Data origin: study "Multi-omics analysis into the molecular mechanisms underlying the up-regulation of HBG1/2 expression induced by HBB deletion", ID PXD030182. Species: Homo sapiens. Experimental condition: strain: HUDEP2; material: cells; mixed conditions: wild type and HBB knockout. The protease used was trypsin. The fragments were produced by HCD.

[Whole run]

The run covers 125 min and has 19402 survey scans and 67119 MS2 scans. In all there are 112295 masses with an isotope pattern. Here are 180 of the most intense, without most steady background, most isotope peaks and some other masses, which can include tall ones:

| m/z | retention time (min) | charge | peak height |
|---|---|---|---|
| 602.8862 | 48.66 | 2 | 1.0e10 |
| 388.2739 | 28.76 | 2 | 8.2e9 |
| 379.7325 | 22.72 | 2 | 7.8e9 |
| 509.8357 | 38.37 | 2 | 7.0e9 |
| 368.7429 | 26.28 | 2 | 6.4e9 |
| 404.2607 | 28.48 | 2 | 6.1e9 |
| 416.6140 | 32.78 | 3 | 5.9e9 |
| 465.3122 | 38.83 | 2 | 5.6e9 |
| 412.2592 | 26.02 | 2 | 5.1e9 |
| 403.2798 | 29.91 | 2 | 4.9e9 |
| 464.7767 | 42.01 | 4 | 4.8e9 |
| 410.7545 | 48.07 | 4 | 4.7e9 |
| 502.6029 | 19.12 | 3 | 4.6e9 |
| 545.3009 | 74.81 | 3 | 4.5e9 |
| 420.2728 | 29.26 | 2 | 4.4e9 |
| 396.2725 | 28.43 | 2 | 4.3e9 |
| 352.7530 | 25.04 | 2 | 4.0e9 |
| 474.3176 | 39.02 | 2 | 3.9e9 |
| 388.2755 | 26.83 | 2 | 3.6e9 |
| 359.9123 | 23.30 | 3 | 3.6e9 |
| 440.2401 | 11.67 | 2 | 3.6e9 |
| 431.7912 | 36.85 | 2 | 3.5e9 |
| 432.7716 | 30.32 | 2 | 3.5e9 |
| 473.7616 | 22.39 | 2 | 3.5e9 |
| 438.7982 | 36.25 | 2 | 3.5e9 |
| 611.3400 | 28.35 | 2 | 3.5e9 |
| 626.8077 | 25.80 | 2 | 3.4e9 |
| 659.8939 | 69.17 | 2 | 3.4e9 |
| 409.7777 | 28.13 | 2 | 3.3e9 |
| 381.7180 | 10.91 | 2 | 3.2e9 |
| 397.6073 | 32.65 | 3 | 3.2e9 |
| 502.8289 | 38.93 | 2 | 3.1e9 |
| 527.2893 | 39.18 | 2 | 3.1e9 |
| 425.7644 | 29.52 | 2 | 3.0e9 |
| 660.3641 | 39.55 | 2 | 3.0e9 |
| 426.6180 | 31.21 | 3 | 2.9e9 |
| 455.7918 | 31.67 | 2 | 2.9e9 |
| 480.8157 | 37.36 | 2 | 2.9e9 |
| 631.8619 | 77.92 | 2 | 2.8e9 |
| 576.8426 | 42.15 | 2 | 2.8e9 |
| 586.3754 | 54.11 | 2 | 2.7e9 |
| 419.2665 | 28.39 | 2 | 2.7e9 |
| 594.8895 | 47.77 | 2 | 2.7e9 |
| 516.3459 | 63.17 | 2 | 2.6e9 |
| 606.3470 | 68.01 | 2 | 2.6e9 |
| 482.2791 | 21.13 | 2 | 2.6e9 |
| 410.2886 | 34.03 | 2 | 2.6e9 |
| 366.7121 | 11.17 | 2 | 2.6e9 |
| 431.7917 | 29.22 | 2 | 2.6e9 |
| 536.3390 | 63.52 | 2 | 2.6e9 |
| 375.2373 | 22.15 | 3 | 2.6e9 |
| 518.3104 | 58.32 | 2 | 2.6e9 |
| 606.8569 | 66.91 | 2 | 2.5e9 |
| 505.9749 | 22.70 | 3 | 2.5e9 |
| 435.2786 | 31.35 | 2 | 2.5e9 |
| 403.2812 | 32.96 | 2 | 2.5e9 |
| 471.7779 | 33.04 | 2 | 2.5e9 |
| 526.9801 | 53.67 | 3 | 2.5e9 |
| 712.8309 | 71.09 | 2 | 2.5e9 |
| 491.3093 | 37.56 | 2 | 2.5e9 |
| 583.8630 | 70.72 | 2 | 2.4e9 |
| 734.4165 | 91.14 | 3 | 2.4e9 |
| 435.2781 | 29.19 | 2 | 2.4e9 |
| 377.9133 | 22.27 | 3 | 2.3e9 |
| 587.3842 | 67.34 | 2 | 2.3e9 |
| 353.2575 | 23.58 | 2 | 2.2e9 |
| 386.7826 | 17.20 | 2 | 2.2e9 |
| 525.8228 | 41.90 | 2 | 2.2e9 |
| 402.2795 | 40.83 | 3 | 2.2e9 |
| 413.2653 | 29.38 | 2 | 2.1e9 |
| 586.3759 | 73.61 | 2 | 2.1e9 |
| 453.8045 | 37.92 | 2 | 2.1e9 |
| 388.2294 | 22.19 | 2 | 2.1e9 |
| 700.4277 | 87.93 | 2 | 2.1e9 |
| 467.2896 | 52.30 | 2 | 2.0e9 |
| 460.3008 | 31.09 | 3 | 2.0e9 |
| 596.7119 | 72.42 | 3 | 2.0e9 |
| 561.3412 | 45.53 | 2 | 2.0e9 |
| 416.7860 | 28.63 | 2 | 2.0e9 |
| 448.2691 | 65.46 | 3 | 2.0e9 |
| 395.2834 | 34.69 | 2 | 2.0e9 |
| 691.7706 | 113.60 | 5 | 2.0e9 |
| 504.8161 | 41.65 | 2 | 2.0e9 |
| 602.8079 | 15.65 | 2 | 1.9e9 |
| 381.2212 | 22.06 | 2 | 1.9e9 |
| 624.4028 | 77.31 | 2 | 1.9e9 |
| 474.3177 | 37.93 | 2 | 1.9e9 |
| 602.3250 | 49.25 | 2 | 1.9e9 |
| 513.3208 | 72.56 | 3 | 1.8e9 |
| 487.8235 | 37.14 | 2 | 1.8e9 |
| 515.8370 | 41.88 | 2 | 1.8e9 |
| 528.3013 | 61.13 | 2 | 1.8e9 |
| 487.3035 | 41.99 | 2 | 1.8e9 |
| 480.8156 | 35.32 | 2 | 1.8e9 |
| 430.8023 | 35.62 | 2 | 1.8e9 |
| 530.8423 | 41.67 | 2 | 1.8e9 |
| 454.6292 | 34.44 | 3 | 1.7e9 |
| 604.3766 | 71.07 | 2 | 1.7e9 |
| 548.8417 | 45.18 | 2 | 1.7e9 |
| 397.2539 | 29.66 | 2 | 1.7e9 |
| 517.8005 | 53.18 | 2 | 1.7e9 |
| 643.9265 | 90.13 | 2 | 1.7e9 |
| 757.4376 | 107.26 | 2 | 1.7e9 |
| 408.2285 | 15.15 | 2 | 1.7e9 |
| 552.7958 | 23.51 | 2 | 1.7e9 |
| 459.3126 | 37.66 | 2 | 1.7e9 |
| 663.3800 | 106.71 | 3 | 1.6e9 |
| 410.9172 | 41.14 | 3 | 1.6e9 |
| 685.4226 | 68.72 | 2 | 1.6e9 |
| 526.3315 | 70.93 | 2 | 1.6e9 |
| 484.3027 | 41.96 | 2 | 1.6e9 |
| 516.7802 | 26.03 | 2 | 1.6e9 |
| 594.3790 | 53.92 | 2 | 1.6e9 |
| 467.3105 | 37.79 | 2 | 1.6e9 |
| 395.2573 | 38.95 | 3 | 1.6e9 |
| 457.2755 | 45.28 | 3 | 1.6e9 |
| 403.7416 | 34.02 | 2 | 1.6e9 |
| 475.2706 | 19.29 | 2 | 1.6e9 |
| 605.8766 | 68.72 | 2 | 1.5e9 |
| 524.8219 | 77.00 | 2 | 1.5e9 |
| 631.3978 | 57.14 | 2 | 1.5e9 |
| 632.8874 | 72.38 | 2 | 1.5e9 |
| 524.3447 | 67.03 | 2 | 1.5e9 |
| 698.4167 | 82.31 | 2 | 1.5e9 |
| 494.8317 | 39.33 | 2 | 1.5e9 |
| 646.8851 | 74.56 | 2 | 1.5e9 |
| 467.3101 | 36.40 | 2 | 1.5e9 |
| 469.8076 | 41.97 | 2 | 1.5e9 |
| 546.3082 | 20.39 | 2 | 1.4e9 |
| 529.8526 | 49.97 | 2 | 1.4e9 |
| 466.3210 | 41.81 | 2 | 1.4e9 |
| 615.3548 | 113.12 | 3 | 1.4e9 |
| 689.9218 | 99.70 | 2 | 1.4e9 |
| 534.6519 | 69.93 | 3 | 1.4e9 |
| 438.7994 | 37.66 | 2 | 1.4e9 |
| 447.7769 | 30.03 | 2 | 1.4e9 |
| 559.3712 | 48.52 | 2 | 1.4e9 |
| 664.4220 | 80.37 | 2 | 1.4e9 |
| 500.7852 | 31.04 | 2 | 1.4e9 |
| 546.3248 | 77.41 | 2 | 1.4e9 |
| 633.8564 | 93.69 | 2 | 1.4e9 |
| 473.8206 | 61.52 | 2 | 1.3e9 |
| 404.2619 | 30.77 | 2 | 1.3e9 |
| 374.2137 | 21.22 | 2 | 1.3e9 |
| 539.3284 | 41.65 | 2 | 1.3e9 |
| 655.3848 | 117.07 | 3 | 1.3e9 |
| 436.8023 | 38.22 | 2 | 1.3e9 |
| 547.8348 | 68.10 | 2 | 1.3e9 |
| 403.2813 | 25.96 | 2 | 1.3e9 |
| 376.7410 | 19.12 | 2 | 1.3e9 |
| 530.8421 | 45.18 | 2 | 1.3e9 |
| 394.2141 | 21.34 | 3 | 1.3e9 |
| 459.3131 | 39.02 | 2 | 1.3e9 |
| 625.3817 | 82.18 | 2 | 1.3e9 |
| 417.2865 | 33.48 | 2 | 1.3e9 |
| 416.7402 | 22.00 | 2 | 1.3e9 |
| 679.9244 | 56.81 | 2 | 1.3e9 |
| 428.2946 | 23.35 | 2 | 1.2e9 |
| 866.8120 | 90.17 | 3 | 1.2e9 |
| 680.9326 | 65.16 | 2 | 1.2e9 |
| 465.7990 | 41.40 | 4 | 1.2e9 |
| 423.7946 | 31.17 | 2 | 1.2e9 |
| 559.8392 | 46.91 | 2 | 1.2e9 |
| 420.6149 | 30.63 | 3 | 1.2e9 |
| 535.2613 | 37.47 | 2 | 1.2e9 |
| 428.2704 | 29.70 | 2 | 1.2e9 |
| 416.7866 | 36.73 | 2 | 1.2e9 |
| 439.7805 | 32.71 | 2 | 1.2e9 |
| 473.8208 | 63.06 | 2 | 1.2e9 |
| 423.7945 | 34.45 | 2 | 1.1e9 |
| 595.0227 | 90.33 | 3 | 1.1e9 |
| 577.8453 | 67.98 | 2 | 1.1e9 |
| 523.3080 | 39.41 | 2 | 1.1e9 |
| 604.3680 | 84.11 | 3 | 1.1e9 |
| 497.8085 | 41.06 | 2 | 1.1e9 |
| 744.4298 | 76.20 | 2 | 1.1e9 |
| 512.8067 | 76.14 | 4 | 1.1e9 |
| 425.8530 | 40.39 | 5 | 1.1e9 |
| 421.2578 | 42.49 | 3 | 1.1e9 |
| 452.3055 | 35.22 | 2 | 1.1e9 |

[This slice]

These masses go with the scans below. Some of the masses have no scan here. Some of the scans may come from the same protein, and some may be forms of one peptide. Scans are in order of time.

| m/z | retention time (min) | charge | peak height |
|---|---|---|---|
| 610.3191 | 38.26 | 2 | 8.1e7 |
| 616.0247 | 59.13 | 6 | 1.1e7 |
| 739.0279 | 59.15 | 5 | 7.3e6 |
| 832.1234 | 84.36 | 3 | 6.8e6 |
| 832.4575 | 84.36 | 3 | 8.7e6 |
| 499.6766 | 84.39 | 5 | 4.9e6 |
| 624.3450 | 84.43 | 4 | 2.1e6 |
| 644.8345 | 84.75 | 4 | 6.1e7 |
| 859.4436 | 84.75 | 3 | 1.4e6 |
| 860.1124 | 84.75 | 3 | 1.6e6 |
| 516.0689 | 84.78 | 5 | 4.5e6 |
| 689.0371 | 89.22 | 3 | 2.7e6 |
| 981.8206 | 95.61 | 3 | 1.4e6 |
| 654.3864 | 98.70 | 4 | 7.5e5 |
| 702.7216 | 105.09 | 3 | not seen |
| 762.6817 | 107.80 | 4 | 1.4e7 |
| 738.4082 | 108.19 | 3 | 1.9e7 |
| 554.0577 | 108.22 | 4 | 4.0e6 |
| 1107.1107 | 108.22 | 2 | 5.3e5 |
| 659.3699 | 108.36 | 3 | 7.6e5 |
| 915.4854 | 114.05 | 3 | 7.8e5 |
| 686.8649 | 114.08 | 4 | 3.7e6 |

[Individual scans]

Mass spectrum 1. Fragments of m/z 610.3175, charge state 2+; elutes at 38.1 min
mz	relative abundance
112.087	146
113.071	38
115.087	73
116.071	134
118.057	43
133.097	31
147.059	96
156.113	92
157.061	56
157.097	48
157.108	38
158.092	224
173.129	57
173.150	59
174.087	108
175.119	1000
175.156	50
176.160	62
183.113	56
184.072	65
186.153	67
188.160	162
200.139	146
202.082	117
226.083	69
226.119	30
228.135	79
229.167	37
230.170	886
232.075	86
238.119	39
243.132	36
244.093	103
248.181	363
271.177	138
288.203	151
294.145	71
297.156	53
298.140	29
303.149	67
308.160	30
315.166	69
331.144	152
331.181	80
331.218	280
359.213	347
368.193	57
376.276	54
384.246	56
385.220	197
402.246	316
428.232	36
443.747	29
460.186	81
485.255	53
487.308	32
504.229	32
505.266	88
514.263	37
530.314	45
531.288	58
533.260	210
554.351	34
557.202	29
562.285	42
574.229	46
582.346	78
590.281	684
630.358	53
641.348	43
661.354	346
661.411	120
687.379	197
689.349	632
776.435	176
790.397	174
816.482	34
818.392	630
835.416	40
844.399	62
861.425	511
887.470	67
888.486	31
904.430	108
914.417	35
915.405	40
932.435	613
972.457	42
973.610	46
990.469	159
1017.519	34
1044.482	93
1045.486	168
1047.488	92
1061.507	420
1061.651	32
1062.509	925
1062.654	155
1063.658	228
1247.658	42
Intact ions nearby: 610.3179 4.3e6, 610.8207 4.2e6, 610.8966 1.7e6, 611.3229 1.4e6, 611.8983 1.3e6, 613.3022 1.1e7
Possible identities:
- [+229.1629]-EC[+71.0371]GVENIR | fairly confident
Fragment ions: 112.087 = immonium R-NH3 | 157.097 = internal GV | 157.108 = y1-H2O | 158.092 = y1-NH3 | 175.119 = y1 | 200.139 = internal NI-CO | 226.083 = internal EN-H2O | 228.135 = internal NI | 230.170 = whole tag | 232.075 = internal C[+71.0371]G | 244.093 = internal EN | 271.177 = y2-NH3 | 288.203 = y2 | 331.144 = internal C[+71.0371]GV | 331.218 = a1 | 359.213 = b1 | 385.220 = y3-NH3 | 402.246 = y3 | 460.186 = internal C[+71.0371]GVE | 505.266 = a2 | 514.263 = y4-NH3 | 531.288 = y4 | 533.260 = b2 | 562.285 = a3 | 590.281 = b3 | 630.358 = y5 | 661.354 = a4 | 687.379 = y6 | 689.349 = b4 | 790.397 = a5 | 818.392 = b5 | 844.399 = y7-NH3 | 861.425 = y7 | 914.417 = b6-H2O | 915.405 = b6-NH3 | 932.435 = b6

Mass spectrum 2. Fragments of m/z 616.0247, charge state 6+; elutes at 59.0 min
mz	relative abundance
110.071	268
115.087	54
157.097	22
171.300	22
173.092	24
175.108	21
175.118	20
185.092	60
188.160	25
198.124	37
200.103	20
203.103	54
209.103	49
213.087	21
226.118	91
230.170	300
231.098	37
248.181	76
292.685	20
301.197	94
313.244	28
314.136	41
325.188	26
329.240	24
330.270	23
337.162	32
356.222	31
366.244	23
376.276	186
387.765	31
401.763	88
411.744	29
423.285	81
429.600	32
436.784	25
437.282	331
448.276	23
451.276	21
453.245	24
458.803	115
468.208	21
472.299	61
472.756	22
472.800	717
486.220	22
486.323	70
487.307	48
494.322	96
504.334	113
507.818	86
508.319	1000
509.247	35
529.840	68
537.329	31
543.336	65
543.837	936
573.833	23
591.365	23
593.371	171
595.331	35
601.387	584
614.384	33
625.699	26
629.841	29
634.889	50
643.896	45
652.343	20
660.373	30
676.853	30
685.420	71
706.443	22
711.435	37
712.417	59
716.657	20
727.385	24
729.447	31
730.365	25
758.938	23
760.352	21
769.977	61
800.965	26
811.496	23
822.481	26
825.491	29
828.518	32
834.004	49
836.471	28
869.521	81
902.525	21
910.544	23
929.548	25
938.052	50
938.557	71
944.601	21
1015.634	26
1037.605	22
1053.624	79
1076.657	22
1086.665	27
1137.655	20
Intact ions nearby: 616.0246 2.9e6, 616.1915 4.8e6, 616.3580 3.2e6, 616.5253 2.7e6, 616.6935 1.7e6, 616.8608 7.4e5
Possible identities:
- (+229.16)-K(+229.16)SGAAAAAVTTETAQHAQGAK(+229.16)PQVQPQK(+229.16) | confident
Fragment ions: 110.071 = immonium H | 173.092 = internal TA | 175.108 = internal TT-CO | 185.092 = internal TT-H2O | 198.124 = internal PQ-CO | 200.103 = internal AQ | 203.103 = internal TT | 209.103 = internal HA | 213.087 = internal TE-H2O | 226.118 = internal PQ | 230.170 = whole tag | 231.098 = internal TE | 292.685 = y3-NH3^2 | 301.197 = y3^2 | 325.188 = internal PQV | 337.162 = internal AQH | 366.244 = b3^2 | 376.276 = y1 | 401.763 = b4^2 | 437.282 = b5^2 | 453.245 = internal PQVQ | 472.800 = b6^2 | 486.323 = y2-H2O | 487.307 = y2-NH3 | 504.334 = y2 | 508.319 = b7^2 | 543.837 = b8^2 | 593.371 = b9^2 | 601.387 = y3 | 614.384 = internal QGAK(+229.16) | 625.699 = y13^3 | 634.889 = b10-H2O^2 | 643.896 = b10^2 | 685.420 = b11-H2O^2 | 711.435 = y4-H2O | 712.417 = y4-NH3 | 729.447 = y4 | 758.938 = b12^2 | 769.977 = y10^2 | 825.491 = y11-NH3^2 | 828.518 = y5 | 834.004 = y11^2 | 836.471 = b14-NH3^2 | 869.521 = y12^2 | 938.052 = y13^2 | 938.557 = y13^2+i | 944.601 = b6 | 1015.634 = b7 | 1037.605 = y15^2 | 1053.624 = y7 | 1086.665 = b8

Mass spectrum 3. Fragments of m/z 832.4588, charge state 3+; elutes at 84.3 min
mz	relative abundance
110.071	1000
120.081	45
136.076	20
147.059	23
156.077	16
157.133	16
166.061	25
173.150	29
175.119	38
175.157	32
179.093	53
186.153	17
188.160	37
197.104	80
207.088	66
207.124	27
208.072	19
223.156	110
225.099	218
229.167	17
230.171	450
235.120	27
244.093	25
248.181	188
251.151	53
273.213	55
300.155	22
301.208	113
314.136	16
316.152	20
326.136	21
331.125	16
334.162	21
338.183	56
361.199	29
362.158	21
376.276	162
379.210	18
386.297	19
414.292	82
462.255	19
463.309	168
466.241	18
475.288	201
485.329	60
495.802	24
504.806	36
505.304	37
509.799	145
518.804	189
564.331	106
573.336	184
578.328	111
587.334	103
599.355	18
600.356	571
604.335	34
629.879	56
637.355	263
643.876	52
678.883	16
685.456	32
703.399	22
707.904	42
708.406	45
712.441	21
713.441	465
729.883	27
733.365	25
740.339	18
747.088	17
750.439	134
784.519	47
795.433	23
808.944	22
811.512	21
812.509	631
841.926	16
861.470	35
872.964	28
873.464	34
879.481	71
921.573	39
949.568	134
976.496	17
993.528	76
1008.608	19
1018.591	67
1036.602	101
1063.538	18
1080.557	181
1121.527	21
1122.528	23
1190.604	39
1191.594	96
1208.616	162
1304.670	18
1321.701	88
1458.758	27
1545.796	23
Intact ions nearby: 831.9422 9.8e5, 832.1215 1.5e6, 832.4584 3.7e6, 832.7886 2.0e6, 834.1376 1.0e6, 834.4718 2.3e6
Possible identities:
- [+229.1629]-ALADLVHSHIQSNELC[+71.0371]SK[+229.1629] via the M+1 peak | fairly confident
Fragment ions: 110.071 = immonium H | 197.104 = internal HS-CO | 207.088 = internal HS-H2O | 223.156 = y2-H2O^2 | 225.099 = internal HS | 230.171 = whole tag | 244.093 = internal NE | 251.151 = internal HI | 273.213 = a1 | 300.155 = internal LAD | 301.208 = b1 | 331.125 = internal SNE | 338.183 = internal SHI | 362.158 = internal HSH | 376.276 = y1 | 379.210 = internal HIQ | 386.297 = a2 | 414.292 = b2 | 463.309 = y2 | 466.241 = internal SHIQ | 475.288 = b7^2 | 485.329 = b3 | 509.799 = b8-H2O^2 | 518.804 = b8^2 | 578.328 = b9-H2O^2 | 587.334 = b9^2 | 600.356 = b4 | 637.355 = y3 | 643.876 = b10^2 | 707.904 = b11^2 | 708.406 = b11^2+i | 713.441 = b5 | 729.883 = y10^2 | 750.439 = y4 | 784.519 = a6 | 812.509 = b6 | 841.926 = y12^2 | 861.470 = y5-H2O | 872.964 = b14^2 | 873.464 = b14^2+i | 879.481 = y5 | 921.573 = a7 | 949.568 = b7 | 976.496 = y6-NH3 | 993.528 = y6 | 1008.608 = a8 | 1018.591 = b8-H2O | 1036.602 = b8 | 1063.538 = y7-NH3 | 1080.557 = y7 | 1190.604 = y8-H2O | 1191.594 = y8-NH3 | 1208.616 = y8 | 1304.670 = y9-NH3 | 1321.701 = y9 | 1458.758 = y10 | 1545.796 = y11

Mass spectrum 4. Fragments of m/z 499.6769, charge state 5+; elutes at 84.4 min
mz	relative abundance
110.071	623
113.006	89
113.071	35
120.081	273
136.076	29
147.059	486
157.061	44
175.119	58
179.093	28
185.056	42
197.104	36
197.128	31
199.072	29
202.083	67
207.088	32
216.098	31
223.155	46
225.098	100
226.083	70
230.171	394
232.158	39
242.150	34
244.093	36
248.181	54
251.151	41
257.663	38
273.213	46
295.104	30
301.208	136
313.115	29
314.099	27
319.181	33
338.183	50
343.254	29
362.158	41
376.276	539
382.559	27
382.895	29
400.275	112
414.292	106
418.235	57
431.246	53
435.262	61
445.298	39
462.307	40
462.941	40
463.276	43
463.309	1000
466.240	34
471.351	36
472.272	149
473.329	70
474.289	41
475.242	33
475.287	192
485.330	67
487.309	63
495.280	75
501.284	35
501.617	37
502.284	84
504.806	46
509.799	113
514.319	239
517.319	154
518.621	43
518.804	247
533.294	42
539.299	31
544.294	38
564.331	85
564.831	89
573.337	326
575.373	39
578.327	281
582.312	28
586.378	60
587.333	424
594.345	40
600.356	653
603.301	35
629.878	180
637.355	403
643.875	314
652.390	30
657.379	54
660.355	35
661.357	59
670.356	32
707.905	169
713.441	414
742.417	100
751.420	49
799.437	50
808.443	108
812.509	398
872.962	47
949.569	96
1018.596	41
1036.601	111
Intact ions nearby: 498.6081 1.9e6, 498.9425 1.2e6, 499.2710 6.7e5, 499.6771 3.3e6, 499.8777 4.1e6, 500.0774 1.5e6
Possible identities:
- [+229.1629]-ALADLVHSHIQSNELC[+71.0371]SK[+229.1629] | fairly confident
Fragment ions: 110.071 = immonium H | 197.104 = internal HS-CO | 202.083 = internal SN | 207.088 = internal HS-H2O | 216.098 = internal QS | 223.155 = y2-H2O^2 | 225.098 = internal HS | 226.083 = internal NE-H2O | 230.171 = whole tag | 232.158 = y2^2 | 242.150 = internal IQ | 244.093 = internal NE | 251.151 = internal HI | 273.213 = a1 | 301.208 = b1 | 319.181 = y3^2 | 338.183 = internal SHI | 362.158 = internal HSH | 376.276 = y1 | 414.292 = b2 | 445.298 = y2-H2O | 463.309 = y2 | 466.240 = internal SHIQ | 472.272 = b11^3 | 475.242 = internal HSHI | 475.287 = b7^2 | 485.330 = b3 | 501.284 = b12^3 | 501.617 = b12^3+i | 509.799 = b8-H2O^2 | 518.804 = b8^2 | 539.299 = b13^3 | 578.327 = b9-H2O^2 | 582.312 = b14^3 | 587.333 = b9^2 | 600.356 = b4 | 637.355 = y3 | 643.875 = b10^2 | 661.357 = y9^2 | 707.905 = b11^2 | 713.441 = b5 | 742.417 = b12-H2O^2 | 751.420 = b12^2 | 799.437 = b13-H2O^2 | 808.443 = b13^2 | 812.509 = b6 | 872.962 = b14^2 | 949.569 = b7 | 1018.596 = b8-H2O | 1036.601 = b8

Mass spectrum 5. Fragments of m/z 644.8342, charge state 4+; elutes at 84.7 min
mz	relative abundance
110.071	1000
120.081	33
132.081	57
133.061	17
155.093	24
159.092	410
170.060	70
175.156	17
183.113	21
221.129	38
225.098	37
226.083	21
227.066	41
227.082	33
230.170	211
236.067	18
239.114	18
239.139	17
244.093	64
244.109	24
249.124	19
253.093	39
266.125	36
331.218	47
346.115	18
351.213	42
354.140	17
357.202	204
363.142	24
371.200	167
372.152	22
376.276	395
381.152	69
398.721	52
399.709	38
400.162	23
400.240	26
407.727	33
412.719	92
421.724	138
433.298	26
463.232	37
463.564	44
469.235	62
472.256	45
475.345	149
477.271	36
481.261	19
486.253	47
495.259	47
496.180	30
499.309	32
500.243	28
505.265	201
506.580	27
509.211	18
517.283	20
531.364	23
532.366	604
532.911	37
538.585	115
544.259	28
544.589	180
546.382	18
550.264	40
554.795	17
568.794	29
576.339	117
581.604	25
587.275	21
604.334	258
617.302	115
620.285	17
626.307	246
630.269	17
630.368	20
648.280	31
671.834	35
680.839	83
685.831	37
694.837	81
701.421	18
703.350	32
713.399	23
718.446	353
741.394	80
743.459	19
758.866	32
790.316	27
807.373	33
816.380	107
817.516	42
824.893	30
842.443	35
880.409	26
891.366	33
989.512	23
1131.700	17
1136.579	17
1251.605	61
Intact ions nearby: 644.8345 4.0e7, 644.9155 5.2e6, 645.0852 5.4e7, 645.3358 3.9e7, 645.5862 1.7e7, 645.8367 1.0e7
Possible identities:
- [+229.1629]-TC[+71.0371]VHTFFDHQDQVWGVK[+229.1629] | fairly confident
Fragment ions: 110.071 = immonium H | 120.081 = immonium F | 159.092 = immonium W | 221.129 = internal TF-CO | 225.098 = internal DH-CO | 230.170 = whole tag | 239.114 = internal HT | 244.093 = internal QD | 244.109 = internal WG | 249.124 = internal TF | 253.093 = internal DH | 266.125 = internal HQ | 331.218 = b1 | 351.213 = y4-NH3^2 | 371.200 = b4^2 | 372.152 = internal QDQ | 376.276 = y1 | 381.152 = internal DHQ | 400.162 = internal FDH | 412.719 = b5-H2O^2 | 421.724 = b5^2 | 463.564 = b9^3 | 475.345 = y2 | 477.271 = a2 | 486.253 = b6-H2O^2 | 495.259 = b6^2 | 496.180 = internal DHQD | 505.265 = b2 | 509.211 = internal HQDQ | 532.366 = y3 | 544.589 = b11^3 | 568.794 = b7^2 | 576.339 = a3 | 587.275 = b12^3 | 604.334 = b3 | 617.302 = b8-H2O^2 | 626.307 = b8^2 | 685.831 = b9-H2O^2 | 694.837 = b9^2 | 701.421 = y4-NH3 | 713.399 = a4 | 718.446 = y4 | 741.394 = b4 | 758.866 = b10^2 | 807.373 = b11-H2O^2 | 816.380 = b11^2 | 817.516 = y5 | 842.443 = b5 | 880.409 = b12^2 | 989.512 = b6 | 1136.579 = b7 | 1251.605 = b8

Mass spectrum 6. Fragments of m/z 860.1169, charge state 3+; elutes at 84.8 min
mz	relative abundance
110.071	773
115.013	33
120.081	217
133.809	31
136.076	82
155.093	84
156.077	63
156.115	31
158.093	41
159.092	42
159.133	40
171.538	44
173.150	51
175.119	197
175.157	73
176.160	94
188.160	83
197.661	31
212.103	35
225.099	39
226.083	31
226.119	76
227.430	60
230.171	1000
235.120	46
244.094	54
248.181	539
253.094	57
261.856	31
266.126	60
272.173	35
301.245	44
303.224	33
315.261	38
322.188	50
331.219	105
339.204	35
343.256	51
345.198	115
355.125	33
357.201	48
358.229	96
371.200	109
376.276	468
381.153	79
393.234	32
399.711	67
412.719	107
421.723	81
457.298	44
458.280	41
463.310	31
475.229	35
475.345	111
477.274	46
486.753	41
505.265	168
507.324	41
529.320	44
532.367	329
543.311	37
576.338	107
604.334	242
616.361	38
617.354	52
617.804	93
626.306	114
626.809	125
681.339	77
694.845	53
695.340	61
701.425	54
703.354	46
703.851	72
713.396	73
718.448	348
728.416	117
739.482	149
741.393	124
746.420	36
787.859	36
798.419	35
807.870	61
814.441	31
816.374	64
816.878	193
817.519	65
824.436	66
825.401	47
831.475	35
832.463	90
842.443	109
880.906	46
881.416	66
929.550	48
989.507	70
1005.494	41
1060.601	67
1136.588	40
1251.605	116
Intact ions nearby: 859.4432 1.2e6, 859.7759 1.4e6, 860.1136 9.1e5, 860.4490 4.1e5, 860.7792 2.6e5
Possible identities:
- [+229.1629]-TC[+71.0371]VHTFFDHQDQVWGVK[+229.1629] via the M+2 peak | fairly confident
Fragment ions: 110.071 = immonium H | 120.081 = immonium F | 159.092 = immonium W | 225.099 = internal DH-CO | 230.171 = whole tag | 244.094 = internal QD | 253.094 = internal DH | 266.126 = internal HQ | 303.224 = a1 | 331.219 = b1 | 371.200 = b4^2 | 376.276 = y1 | 381.153 = internal DHQ | 412.719 = b5-H2O^2 | 421.723 = b5^2 | 475.345 = y2 | 477.274 = a2 | 505.265 = b2 | 532.367 = y3 | 576.338 = a3 | 604.334 = b3 | 626.306 = b8^2 | 626.809 = b8^2+i | 701.425 = y4-NH3 | 713.396 = a4 | 718.448 = y4 | 741.393 = b4 | 807.870 = b11-NH3^2 | 814.441 = a5 | 816.374 = b11^2 | 816.878 = b11^2+i | 817.519 = y5 | 824.436 = b5-H2O | 842.443 = b5 | 989.507 = b6 | 1060.601 = y7 | 1136.588 = b7 | 1251.605 = b8

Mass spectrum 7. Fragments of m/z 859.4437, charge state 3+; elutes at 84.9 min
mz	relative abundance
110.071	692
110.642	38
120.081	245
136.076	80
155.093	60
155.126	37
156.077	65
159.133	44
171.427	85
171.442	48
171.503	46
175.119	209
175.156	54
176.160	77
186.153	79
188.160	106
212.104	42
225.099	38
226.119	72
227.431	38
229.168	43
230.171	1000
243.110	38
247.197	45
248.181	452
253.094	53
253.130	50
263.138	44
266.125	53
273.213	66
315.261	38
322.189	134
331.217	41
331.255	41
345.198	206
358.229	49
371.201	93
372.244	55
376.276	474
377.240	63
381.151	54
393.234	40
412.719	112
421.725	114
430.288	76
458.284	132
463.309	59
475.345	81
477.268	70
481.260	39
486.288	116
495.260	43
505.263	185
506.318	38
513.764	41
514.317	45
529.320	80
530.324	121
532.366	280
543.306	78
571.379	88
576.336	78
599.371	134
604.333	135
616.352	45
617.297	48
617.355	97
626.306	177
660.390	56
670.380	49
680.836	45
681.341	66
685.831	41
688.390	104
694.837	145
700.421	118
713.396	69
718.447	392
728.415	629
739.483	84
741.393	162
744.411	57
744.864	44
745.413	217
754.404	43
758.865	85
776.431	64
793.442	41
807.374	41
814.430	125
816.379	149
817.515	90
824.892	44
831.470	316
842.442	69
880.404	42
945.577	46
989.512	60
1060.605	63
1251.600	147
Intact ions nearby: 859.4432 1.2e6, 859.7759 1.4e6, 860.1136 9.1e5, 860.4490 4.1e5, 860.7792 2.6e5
The same neutral mass as scan 5, in a different charge state and at about the same time. Shared peaks include that scan's b10^2, b11^2, b12^2, y1, y2, y3, y4 and y5.
Possible identities:
- [+229.1629]-TC[+71.0371]VHTFFDHQDQVWGVK[+229.1629] | fairly confident
Fragment ions: 110.071 = immonium H | 120.081 = immonium F | 230.171 = whole tag | 331.217 = b1 | 371.201 = b4^2 | 376.276 = y1 | 381.151 = internal DHQ | 412.719 = b5-H2O^2 | 421.725 = b5^2 | 475.345 = y2 | 477.268 = a2 | 495.260 = b6^2 | 505.263 = b2 | 532.366 = y3 | 576.336 = a3 | 604.333 = b3 | 617.297 = b8-H2O^2 | 626.306 = b8^2 | 685.831 = b9-H2O^2 | 694.837 = b9^2 | 713.396 = a4 | 718.447 = y4 | 741.393 = b4 | 758.865 = b10^2 | 807.374 = b11-H2O^2 | 816.379 = b11^2 | 817.515 = y5 | 842.442 = b5 | 880.404 = b12^2 | 945.577 = y6 | 989.512 = b6 | 1060.605 = y7 | 1251.600 = b8

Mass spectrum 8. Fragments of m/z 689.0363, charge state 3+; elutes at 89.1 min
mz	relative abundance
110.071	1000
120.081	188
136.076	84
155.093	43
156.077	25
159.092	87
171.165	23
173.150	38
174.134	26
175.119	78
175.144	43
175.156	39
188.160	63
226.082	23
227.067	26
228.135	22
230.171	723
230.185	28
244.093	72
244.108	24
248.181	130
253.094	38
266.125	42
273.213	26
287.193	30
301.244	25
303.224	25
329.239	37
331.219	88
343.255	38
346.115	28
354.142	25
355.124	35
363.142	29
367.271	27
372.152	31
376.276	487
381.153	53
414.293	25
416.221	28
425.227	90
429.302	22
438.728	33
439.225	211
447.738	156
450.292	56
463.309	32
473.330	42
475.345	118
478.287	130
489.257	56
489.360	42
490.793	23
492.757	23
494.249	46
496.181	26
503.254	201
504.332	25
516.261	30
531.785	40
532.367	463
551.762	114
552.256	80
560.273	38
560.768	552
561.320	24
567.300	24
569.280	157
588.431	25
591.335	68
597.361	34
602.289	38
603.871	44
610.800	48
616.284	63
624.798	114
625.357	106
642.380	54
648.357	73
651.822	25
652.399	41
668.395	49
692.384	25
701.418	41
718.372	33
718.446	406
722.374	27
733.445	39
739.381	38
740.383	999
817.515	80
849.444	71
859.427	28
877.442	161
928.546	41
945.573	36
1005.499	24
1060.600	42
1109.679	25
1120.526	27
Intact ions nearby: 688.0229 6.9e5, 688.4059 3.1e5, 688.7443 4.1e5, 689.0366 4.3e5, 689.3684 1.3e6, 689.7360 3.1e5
Relative to scan 5, this peptide measures about 511.22 Da lighter. Shared peaks include that scan's b1, y1, y2, y3, y4 and y5. Shifted by that mass, divided by the ion's charge: that scan's b6 to 478.287 (b2 here), b7 to 625.357 (b3 here), b8 to 740.383 (b4 here), b9^2 to 439.225 (b5^2 here), b10^2 to 503.254 (b6^2 here).
Possible identities:
- (+229.16)-TFFDHQDQVWGVK(+229.16) | confident
Fragment ions: 110.071 = immonium H | 120.081 = immonium F | 159.092 = immonium W | 228.135 = internal QV | 230.171 = whole tag | 244.093 = internal QD | 244.108 = internal WG | 253.094 = internal DH | 266.125 = internal HQ | 303.224 = a1 | 331.219 = b1 | 372.152 = internal QDQ | 376.276 = y1 | 381.153 = internal DHQ | 439.225 = b5^2 | 450.292 = a2 | 475.345 = y2 | 478.287 = b2 | 494.249 = b6-H2O^2 | 496.181 = internal DHQD | 503.254 = b6^2 | 532.367 = y3 | 551.762 = b7-H2O^2 | 552.256 = b7-NH3^2 | 560.768 = b7^2 | 597.361 = a3 | 616.284 = b8-NH3^2 | 624.798 = b8^2 | 625.357 = b3 | 701.418 = y4-NH3 | 718.446 = y4 | 722.374 = b4-H2O | 740.383 = b4 | 817.515 = y5 | 849.444 = a5 | 859.427 = b5-H2O | 877.442 = b5 | 928.546 = y6-NH3 | 945.573 = y6 | 1005.499 = b6 | 1060.600 = y7 | 1120.526 = b7

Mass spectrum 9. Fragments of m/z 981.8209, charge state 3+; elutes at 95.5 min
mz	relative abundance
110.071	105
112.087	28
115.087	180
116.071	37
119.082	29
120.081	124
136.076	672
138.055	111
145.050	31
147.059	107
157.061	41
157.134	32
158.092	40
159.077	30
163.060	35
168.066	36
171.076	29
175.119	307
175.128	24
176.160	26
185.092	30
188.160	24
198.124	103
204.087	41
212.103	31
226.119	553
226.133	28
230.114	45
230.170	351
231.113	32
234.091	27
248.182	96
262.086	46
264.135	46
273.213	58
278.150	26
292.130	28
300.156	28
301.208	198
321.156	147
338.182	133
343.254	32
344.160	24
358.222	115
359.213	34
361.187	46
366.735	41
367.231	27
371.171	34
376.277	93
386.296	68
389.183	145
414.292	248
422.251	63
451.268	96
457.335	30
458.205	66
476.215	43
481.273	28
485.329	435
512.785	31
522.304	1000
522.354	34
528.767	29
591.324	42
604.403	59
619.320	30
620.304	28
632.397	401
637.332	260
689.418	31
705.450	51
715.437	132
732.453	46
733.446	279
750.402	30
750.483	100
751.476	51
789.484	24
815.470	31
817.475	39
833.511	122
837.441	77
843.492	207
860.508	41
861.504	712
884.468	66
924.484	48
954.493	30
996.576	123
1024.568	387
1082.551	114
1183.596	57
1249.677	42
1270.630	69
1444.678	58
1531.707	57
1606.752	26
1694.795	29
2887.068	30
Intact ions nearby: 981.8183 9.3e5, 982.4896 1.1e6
Possible identities:
- [+229.1629]-AIAFTQYPQYSC[+71.0371]STTGSSLN[+0.9840]AIYR | fairly confident
Fragment ions: 112.087 = immonium R-NH3 | 120.081 = immonium F | 136.076 = immonium Y | 158.092 = y1-NH3 | 159.077 = internal TG | 175.119 = y1 | 198.124 = internal PQ-CO | 212.103 = internal TQ-H2O | 226.119 = internal PQ | 230.114 = internal TQ | 230.170 = whole tag | 234.091 = internal SC[+71.0371]-CO | 262.086 = internal SC[+71.0371] | 264.135 = internal QY-CO | 273.213 = a1 | 292.130 = internal QY | 300.156 = internal LN[+0.9840]A | 301.208 = b1 | 321.156 = y2-NH3 | 338.182 = y2 | 386.296 = a2 | 389.183 = internal QYP | 414.292 = b2 | 451.268 = y3 | 457.335 = a3 | 476.215 = internal PQYS | 485.329 = b3 | 522.304 = y4 | 604.403 = a4 | 620.304 = y5-NH3 | 632.397 = b4 | 637.332 = y5 | 705.450 = a5 | 715.437 = b5-H2O | 733.446 = b5 | 833.511 = a6 | 837.441 = y7 | 843.492 = b6-H2O | 861.504 = b6 | 924.484 = y8 | 996.576 = a7 | 1024.568 = b7 | 1082.551 = y10 | 1183.596 = y11 | 1249.677 = b9 | 1270.630 = y12 | 1444.678 = y13 | 1531.707 = y14

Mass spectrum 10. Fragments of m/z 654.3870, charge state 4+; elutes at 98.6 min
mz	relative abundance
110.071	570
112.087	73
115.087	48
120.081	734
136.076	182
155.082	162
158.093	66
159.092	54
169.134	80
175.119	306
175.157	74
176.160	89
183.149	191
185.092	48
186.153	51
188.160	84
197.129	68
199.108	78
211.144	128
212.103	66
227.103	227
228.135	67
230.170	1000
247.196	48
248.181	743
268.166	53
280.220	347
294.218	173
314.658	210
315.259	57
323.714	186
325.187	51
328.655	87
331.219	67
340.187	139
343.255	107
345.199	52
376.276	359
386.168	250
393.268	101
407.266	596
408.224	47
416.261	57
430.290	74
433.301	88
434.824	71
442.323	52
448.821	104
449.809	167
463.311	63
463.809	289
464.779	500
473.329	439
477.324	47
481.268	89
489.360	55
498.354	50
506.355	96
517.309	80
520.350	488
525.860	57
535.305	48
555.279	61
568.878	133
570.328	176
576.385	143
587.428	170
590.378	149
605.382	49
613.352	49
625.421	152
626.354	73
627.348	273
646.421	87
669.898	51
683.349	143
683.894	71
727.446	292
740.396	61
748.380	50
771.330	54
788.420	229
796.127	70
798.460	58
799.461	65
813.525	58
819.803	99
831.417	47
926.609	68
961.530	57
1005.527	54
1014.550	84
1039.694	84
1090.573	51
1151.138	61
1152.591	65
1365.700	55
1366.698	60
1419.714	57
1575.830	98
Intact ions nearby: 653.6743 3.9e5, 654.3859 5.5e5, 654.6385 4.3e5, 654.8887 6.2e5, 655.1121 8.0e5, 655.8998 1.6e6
Possible identities:
- (+229.16)-K(+229.16)PEILPLFQEAEDK(+229.16)NR | confident
Fragment ions: 112.087 = immonium R-NH3 | 120.081 = immonium F | 158.093 = y1-NH3 | 175.119 = y1 | 230.170 = whole tag | 294.218 = b1^2 | 323.714 = y3^2 | 340.187 = internal PEI | 407.266 = b3^2 | 463.809 = b4^2 | 481.268 = y6^2 | 520.350 = b5^2 | 568.878 = b6^2 | 587.428 = b1 | 625.421 = b7^2 | 646.421 = y3 | 683.349 = y9^2 | 788.420 = y11^2 | 813.525 = b3 | 926.609 = b4 | 961.530 = y6 | 1014.550 = y15^2 | 1039.694 = b5 | 1090.573 = y7 | 1365.700 = y9 | 1366.698 = y9+i | 1575.830 = y11

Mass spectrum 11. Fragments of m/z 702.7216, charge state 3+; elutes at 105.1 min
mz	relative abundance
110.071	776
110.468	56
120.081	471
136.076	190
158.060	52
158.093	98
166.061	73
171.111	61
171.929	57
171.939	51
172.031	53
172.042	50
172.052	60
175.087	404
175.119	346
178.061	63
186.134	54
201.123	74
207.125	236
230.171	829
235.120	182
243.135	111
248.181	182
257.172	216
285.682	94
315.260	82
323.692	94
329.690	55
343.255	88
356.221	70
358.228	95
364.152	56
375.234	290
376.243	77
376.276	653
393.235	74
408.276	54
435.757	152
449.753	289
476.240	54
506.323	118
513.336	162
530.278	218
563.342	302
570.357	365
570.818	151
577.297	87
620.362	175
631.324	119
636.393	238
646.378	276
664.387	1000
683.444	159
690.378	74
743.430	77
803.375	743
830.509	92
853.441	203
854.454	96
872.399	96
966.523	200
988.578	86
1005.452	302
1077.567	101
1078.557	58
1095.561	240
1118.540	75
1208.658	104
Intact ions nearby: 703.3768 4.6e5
Possible identities:
- (+229.16)-YLGTPHLELYLSDSLR | confident
Fragment ions: 110.071 = immonium H | 136.076 = immonium Y | 158.093 = y1-NH3 | 175.119 = y1 | 230.171 = whole tag | 356.221 = internal LEL | 375.234 = y3 | 393.235 = b1 | 449.753 = b6^2 | 506.323 = b2 | 563.342 = b3 | 570.818 = b8^2 | 577.297 = y5 | 636.393 = a4 | 646.378 = b4-H2O | 664.387 = b4 | 690.378 = y6 | 743.430 = b5-H2O | 853.441 = y7 | 966.523 = y8 | 1077.567 = y9-H2O | 1078.557 = y9-NH3 | 1095.561 = y9 | 1208.658 = y10

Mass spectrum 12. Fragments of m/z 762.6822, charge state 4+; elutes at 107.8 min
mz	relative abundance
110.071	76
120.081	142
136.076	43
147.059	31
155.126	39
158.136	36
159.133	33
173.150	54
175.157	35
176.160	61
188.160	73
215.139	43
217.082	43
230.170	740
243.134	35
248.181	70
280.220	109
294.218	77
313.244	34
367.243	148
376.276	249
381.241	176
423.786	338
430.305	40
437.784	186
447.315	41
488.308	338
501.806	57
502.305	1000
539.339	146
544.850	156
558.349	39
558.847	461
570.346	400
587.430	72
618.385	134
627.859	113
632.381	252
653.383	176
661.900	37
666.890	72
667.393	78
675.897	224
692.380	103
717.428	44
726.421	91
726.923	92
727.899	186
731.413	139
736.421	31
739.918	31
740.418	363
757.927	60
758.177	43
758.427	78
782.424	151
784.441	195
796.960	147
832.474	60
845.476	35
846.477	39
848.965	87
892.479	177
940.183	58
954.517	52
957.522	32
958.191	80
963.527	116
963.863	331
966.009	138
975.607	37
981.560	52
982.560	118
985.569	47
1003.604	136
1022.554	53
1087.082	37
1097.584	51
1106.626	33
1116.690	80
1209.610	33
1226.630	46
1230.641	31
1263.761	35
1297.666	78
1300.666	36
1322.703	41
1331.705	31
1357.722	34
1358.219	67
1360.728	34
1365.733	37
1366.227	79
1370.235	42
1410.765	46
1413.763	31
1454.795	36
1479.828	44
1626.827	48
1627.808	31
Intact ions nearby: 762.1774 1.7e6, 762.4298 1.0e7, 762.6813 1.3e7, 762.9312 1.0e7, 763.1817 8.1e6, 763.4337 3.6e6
Possible identities: unassigned

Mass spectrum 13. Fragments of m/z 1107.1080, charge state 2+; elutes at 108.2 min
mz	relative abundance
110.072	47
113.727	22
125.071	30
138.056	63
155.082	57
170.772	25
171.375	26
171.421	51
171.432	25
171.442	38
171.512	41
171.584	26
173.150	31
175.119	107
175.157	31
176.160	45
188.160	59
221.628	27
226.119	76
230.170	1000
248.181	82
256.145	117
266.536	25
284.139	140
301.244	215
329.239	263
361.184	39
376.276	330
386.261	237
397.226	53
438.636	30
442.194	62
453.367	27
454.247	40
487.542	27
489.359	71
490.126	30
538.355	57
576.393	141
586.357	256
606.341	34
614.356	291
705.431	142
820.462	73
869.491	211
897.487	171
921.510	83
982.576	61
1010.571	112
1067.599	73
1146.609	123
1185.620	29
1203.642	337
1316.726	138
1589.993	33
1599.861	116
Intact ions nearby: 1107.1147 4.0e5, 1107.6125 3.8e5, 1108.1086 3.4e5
Possible identities:
- (+229.16)-VGPMPWLGPQTDESIK(+229.16) | confident
Fragment ions: 155.082 = internal GP | 226.119 = internal PQ | 230.170 = whole tag | 256.145 = internal PW-CO | 284.139 = internal PW | 301.244 = a1 | 329.239 = b1 | 376.276 = y1 | 386.261 = b2 | 397.226 = internal PWL | 442.194 = internal PQTD | 454.247 = internal PWLG | 489.359 = y2 | 576.393 = y3 | 586.357 = a4 | 614.356 = b4 | 705.431 = y4 | 820.462 = y5 | 869.491 = a6 | 897.487 = b6 | 921.510 = y6 | 982.576 = a7 | 1010.571 = b7 | 1067.599 = b8 | 1203.642 = y9 | 1316.726 = y10 | 1599.861 = y12

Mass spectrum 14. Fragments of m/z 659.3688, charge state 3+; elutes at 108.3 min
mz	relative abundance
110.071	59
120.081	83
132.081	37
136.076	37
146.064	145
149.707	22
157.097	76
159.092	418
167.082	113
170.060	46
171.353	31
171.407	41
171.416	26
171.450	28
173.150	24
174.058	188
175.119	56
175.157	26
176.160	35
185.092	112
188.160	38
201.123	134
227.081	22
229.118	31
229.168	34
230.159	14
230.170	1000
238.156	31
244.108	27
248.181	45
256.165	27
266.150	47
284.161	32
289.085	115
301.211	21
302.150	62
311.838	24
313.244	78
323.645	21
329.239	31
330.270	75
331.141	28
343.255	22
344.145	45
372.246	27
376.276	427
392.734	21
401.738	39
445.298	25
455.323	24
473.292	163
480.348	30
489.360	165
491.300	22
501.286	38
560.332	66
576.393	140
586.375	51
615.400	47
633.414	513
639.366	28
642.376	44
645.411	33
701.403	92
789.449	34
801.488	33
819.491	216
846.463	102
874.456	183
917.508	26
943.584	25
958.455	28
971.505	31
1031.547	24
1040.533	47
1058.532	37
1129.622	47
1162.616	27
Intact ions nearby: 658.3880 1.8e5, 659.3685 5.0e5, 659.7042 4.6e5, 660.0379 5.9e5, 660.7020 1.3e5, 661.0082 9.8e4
Possible identities:
- (+42.01)-MDLDK(+229.16)PSVWGSLK(+229.16) | confident
Fragment ions: 146.064 = a1 | 157.097 = internal PS-CO | 159.092 = immonium W | 167.082 = internal PS-H2O | 174.058 = b1 | 185.092 = internal PS | 201.123 = internal SL | 229.118 = internal DL | 230.170 = whole tag | 244.108 = internal WG | 266.150 = internal PSV-H2O | 284.161 = internal PSV | 289.085 = b2 | 331.141 = internal WGS | 344.145 = internal DLD | 376.276 = y1 | 401.738 = y5-NH3^2 | 445.298 = internal DK(+229.16)-CO | 473.292 = internal DK(+229.16) | 489.360 = y2 | 576.393 = y3 | 586.375 = internal LDK(+229.16) | 615.400 = y4-H2O | 633.414 = y4 | 701.403 = internal DLDK(+229.16) | 801.488 = y5-H2O | 819.491 = y5 | 846.463 = a5 | 874.456 = b5 | 971.505 = b6 | 1040.533 = b7-H2O | 1058.532 = b7

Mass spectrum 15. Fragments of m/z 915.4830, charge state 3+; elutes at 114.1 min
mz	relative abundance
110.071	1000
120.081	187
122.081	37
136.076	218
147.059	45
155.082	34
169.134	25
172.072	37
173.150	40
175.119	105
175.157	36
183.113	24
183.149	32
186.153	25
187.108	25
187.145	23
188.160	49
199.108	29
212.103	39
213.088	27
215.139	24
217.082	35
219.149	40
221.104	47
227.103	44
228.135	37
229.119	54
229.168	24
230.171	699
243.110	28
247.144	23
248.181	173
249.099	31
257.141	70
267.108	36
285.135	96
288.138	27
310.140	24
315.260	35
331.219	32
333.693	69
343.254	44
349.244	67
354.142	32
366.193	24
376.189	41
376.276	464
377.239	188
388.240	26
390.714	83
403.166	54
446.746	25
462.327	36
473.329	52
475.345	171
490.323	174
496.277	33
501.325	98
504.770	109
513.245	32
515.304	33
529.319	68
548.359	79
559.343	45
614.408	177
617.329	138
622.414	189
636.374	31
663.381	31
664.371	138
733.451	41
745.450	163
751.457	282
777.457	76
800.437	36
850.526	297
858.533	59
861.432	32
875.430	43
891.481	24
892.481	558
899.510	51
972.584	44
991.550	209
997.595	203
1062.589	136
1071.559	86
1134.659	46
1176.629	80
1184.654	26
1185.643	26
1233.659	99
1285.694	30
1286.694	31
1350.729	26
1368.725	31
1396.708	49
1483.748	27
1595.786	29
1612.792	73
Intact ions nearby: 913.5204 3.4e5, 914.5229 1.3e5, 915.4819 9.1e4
Possible identities:
- (+229.16)-TGILMLNM(+15.99)GGPETLGDVHDFLLR | confident
Fragment ions: 110.071 = immonium H | 120.081 = immonium F | 175.119 = y1 | 212.103 = internal GGP | 230.171 = whole tag | 331.219 = b1 | 376.189 = internal DFL | 388.240 = b2 | 473.329 = a3 | 501.325 = b3 | 513.245 = internal HDFL | 548.359 = y4 | 614.408 = b4 | 663.381 = y5 | 745.450 = b5 | 800.437 = y6 | 858.533 = b6 | 899.510 = y7 | 972.584 = b7 | 1071.559 = y9 | 1176.629 = b9 | 1184.654 = y10 | 1233.659 = b10 | 1285.694 = y11 | 1286.694 = y11+i

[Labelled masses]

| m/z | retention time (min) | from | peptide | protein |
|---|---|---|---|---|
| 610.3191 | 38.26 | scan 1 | [+229.1629]-EC[+71.0371]GVENIR | FECH |
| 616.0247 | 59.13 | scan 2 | (+229.16)-K(+229.16)SGAAAAAVTTETAQHAQGAK(+229.16)PQVQPQK(+229.16) | FECH |
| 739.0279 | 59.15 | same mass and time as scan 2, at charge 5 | (+229.16)-K(+229.16)SGAAAAAVTTETAQHAQGAK(+229.16)PQVQPQK(+229.16) | FECH |
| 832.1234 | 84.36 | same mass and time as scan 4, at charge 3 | [+229.1629]-ALADLVHSHIQSNELC[+71.0371]SK[+229.1629] | FECH |
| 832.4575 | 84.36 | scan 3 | [+229.1629]-ALADLVHSHIQSNELC[+71.0371]SK[+229.1629] via the M+1 peak | FECH |
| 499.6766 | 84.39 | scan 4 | [+229.1629]-ALADLVHSHIQSNELC[+71.0371]SK[+229.1629] | FECH |
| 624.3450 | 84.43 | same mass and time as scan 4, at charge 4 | [+229.1629]-ALADLVHSHIQSNELC[+71.0371]SK[+229.1629] | FECH |
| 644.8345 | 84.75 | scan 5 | [+229.1629]-TC[+71.0371]VHTFFDHQDQVWGVK[+229.1629] | SKIC8 |
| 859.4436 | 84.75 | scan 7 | [+229.1629]-TC[+71.0371]VHTFFDHQDQVWGVK[+229.1629] | SKIC8 |
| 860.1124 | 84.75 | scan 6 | [+229.1629]-TC[+71.0371]VHTFFDHQDQVWGVK[+229.1629] via the M+2 peak | SKIC8 |
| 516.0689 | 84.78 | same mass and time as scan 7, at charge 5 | [+229.1629]-TC[+71.0371]VHTFFDHQDQVWGVK[+229.1629] | SKIC8 |
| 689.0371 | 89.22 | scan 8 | (+229.16)-TFFDHQDQVWGVK(+229.16) | SKIC8 |
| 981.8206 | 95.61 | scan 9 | [+229.1629]-AIAFTQYPQYSC[+71.0371]STTGSSLN[+0.9840]AIYR | FECH |
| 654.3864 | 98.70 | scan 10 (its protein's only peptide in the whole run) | (+229.16)-K(+229.16)PEILPLFQEAEDK(+229.16)NR | DYNC2H1 (rests on one peptide) |
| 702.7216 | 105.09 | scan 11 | (+229.16)-YLGTPHLELYLSDSLR | FAM83D |
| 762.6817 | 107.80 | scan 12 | unknown | - |
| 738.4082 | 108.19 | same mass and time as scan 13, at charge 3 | (+229.16)-VGPMPWLGPQTDESIK(+229.16) | FECH |
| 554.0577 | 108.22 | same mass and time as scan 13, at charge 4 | (+229.16)-VGPMPWLGPQTDESIK(+229.16) | FECH |
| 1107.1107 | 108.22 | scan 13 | (+229.16)-VGPMPWLGPQTDESIK(+229.16) | FECH |
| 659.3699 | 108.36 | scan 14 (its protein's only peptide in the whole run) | (+42.01)-MDLDK(+229.16)PSVWGSLK(+229.16) | MCTP2 (rests on one peptide) |
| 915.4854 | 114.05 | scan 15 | (+229.16)-TGILMLNM(+15.99)GGPETLGDVHDFLLR | FECH |
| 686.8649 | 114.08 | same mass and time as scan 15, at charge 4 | (+229.16)-TGILMLNM(+15.99)GGPETLGDVHDFLLR | FECH |

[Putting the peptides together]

- Scans 1, 2, 3, 4, 9, 13 and 15: 6 peptides of Ferrochelatase, mitochondrial (FECH, P22830). These scans cover residues 37-64, 69-91, 185-208, 305-320, 359-366 and 380-397 of its 423 residues.
- Scans 5, 6, 7 and 8: 2 peptides of Superkiller complex protein 8 (SKIC8, Q9GZS3). These scans cover residues 265-281 of its 305 residues.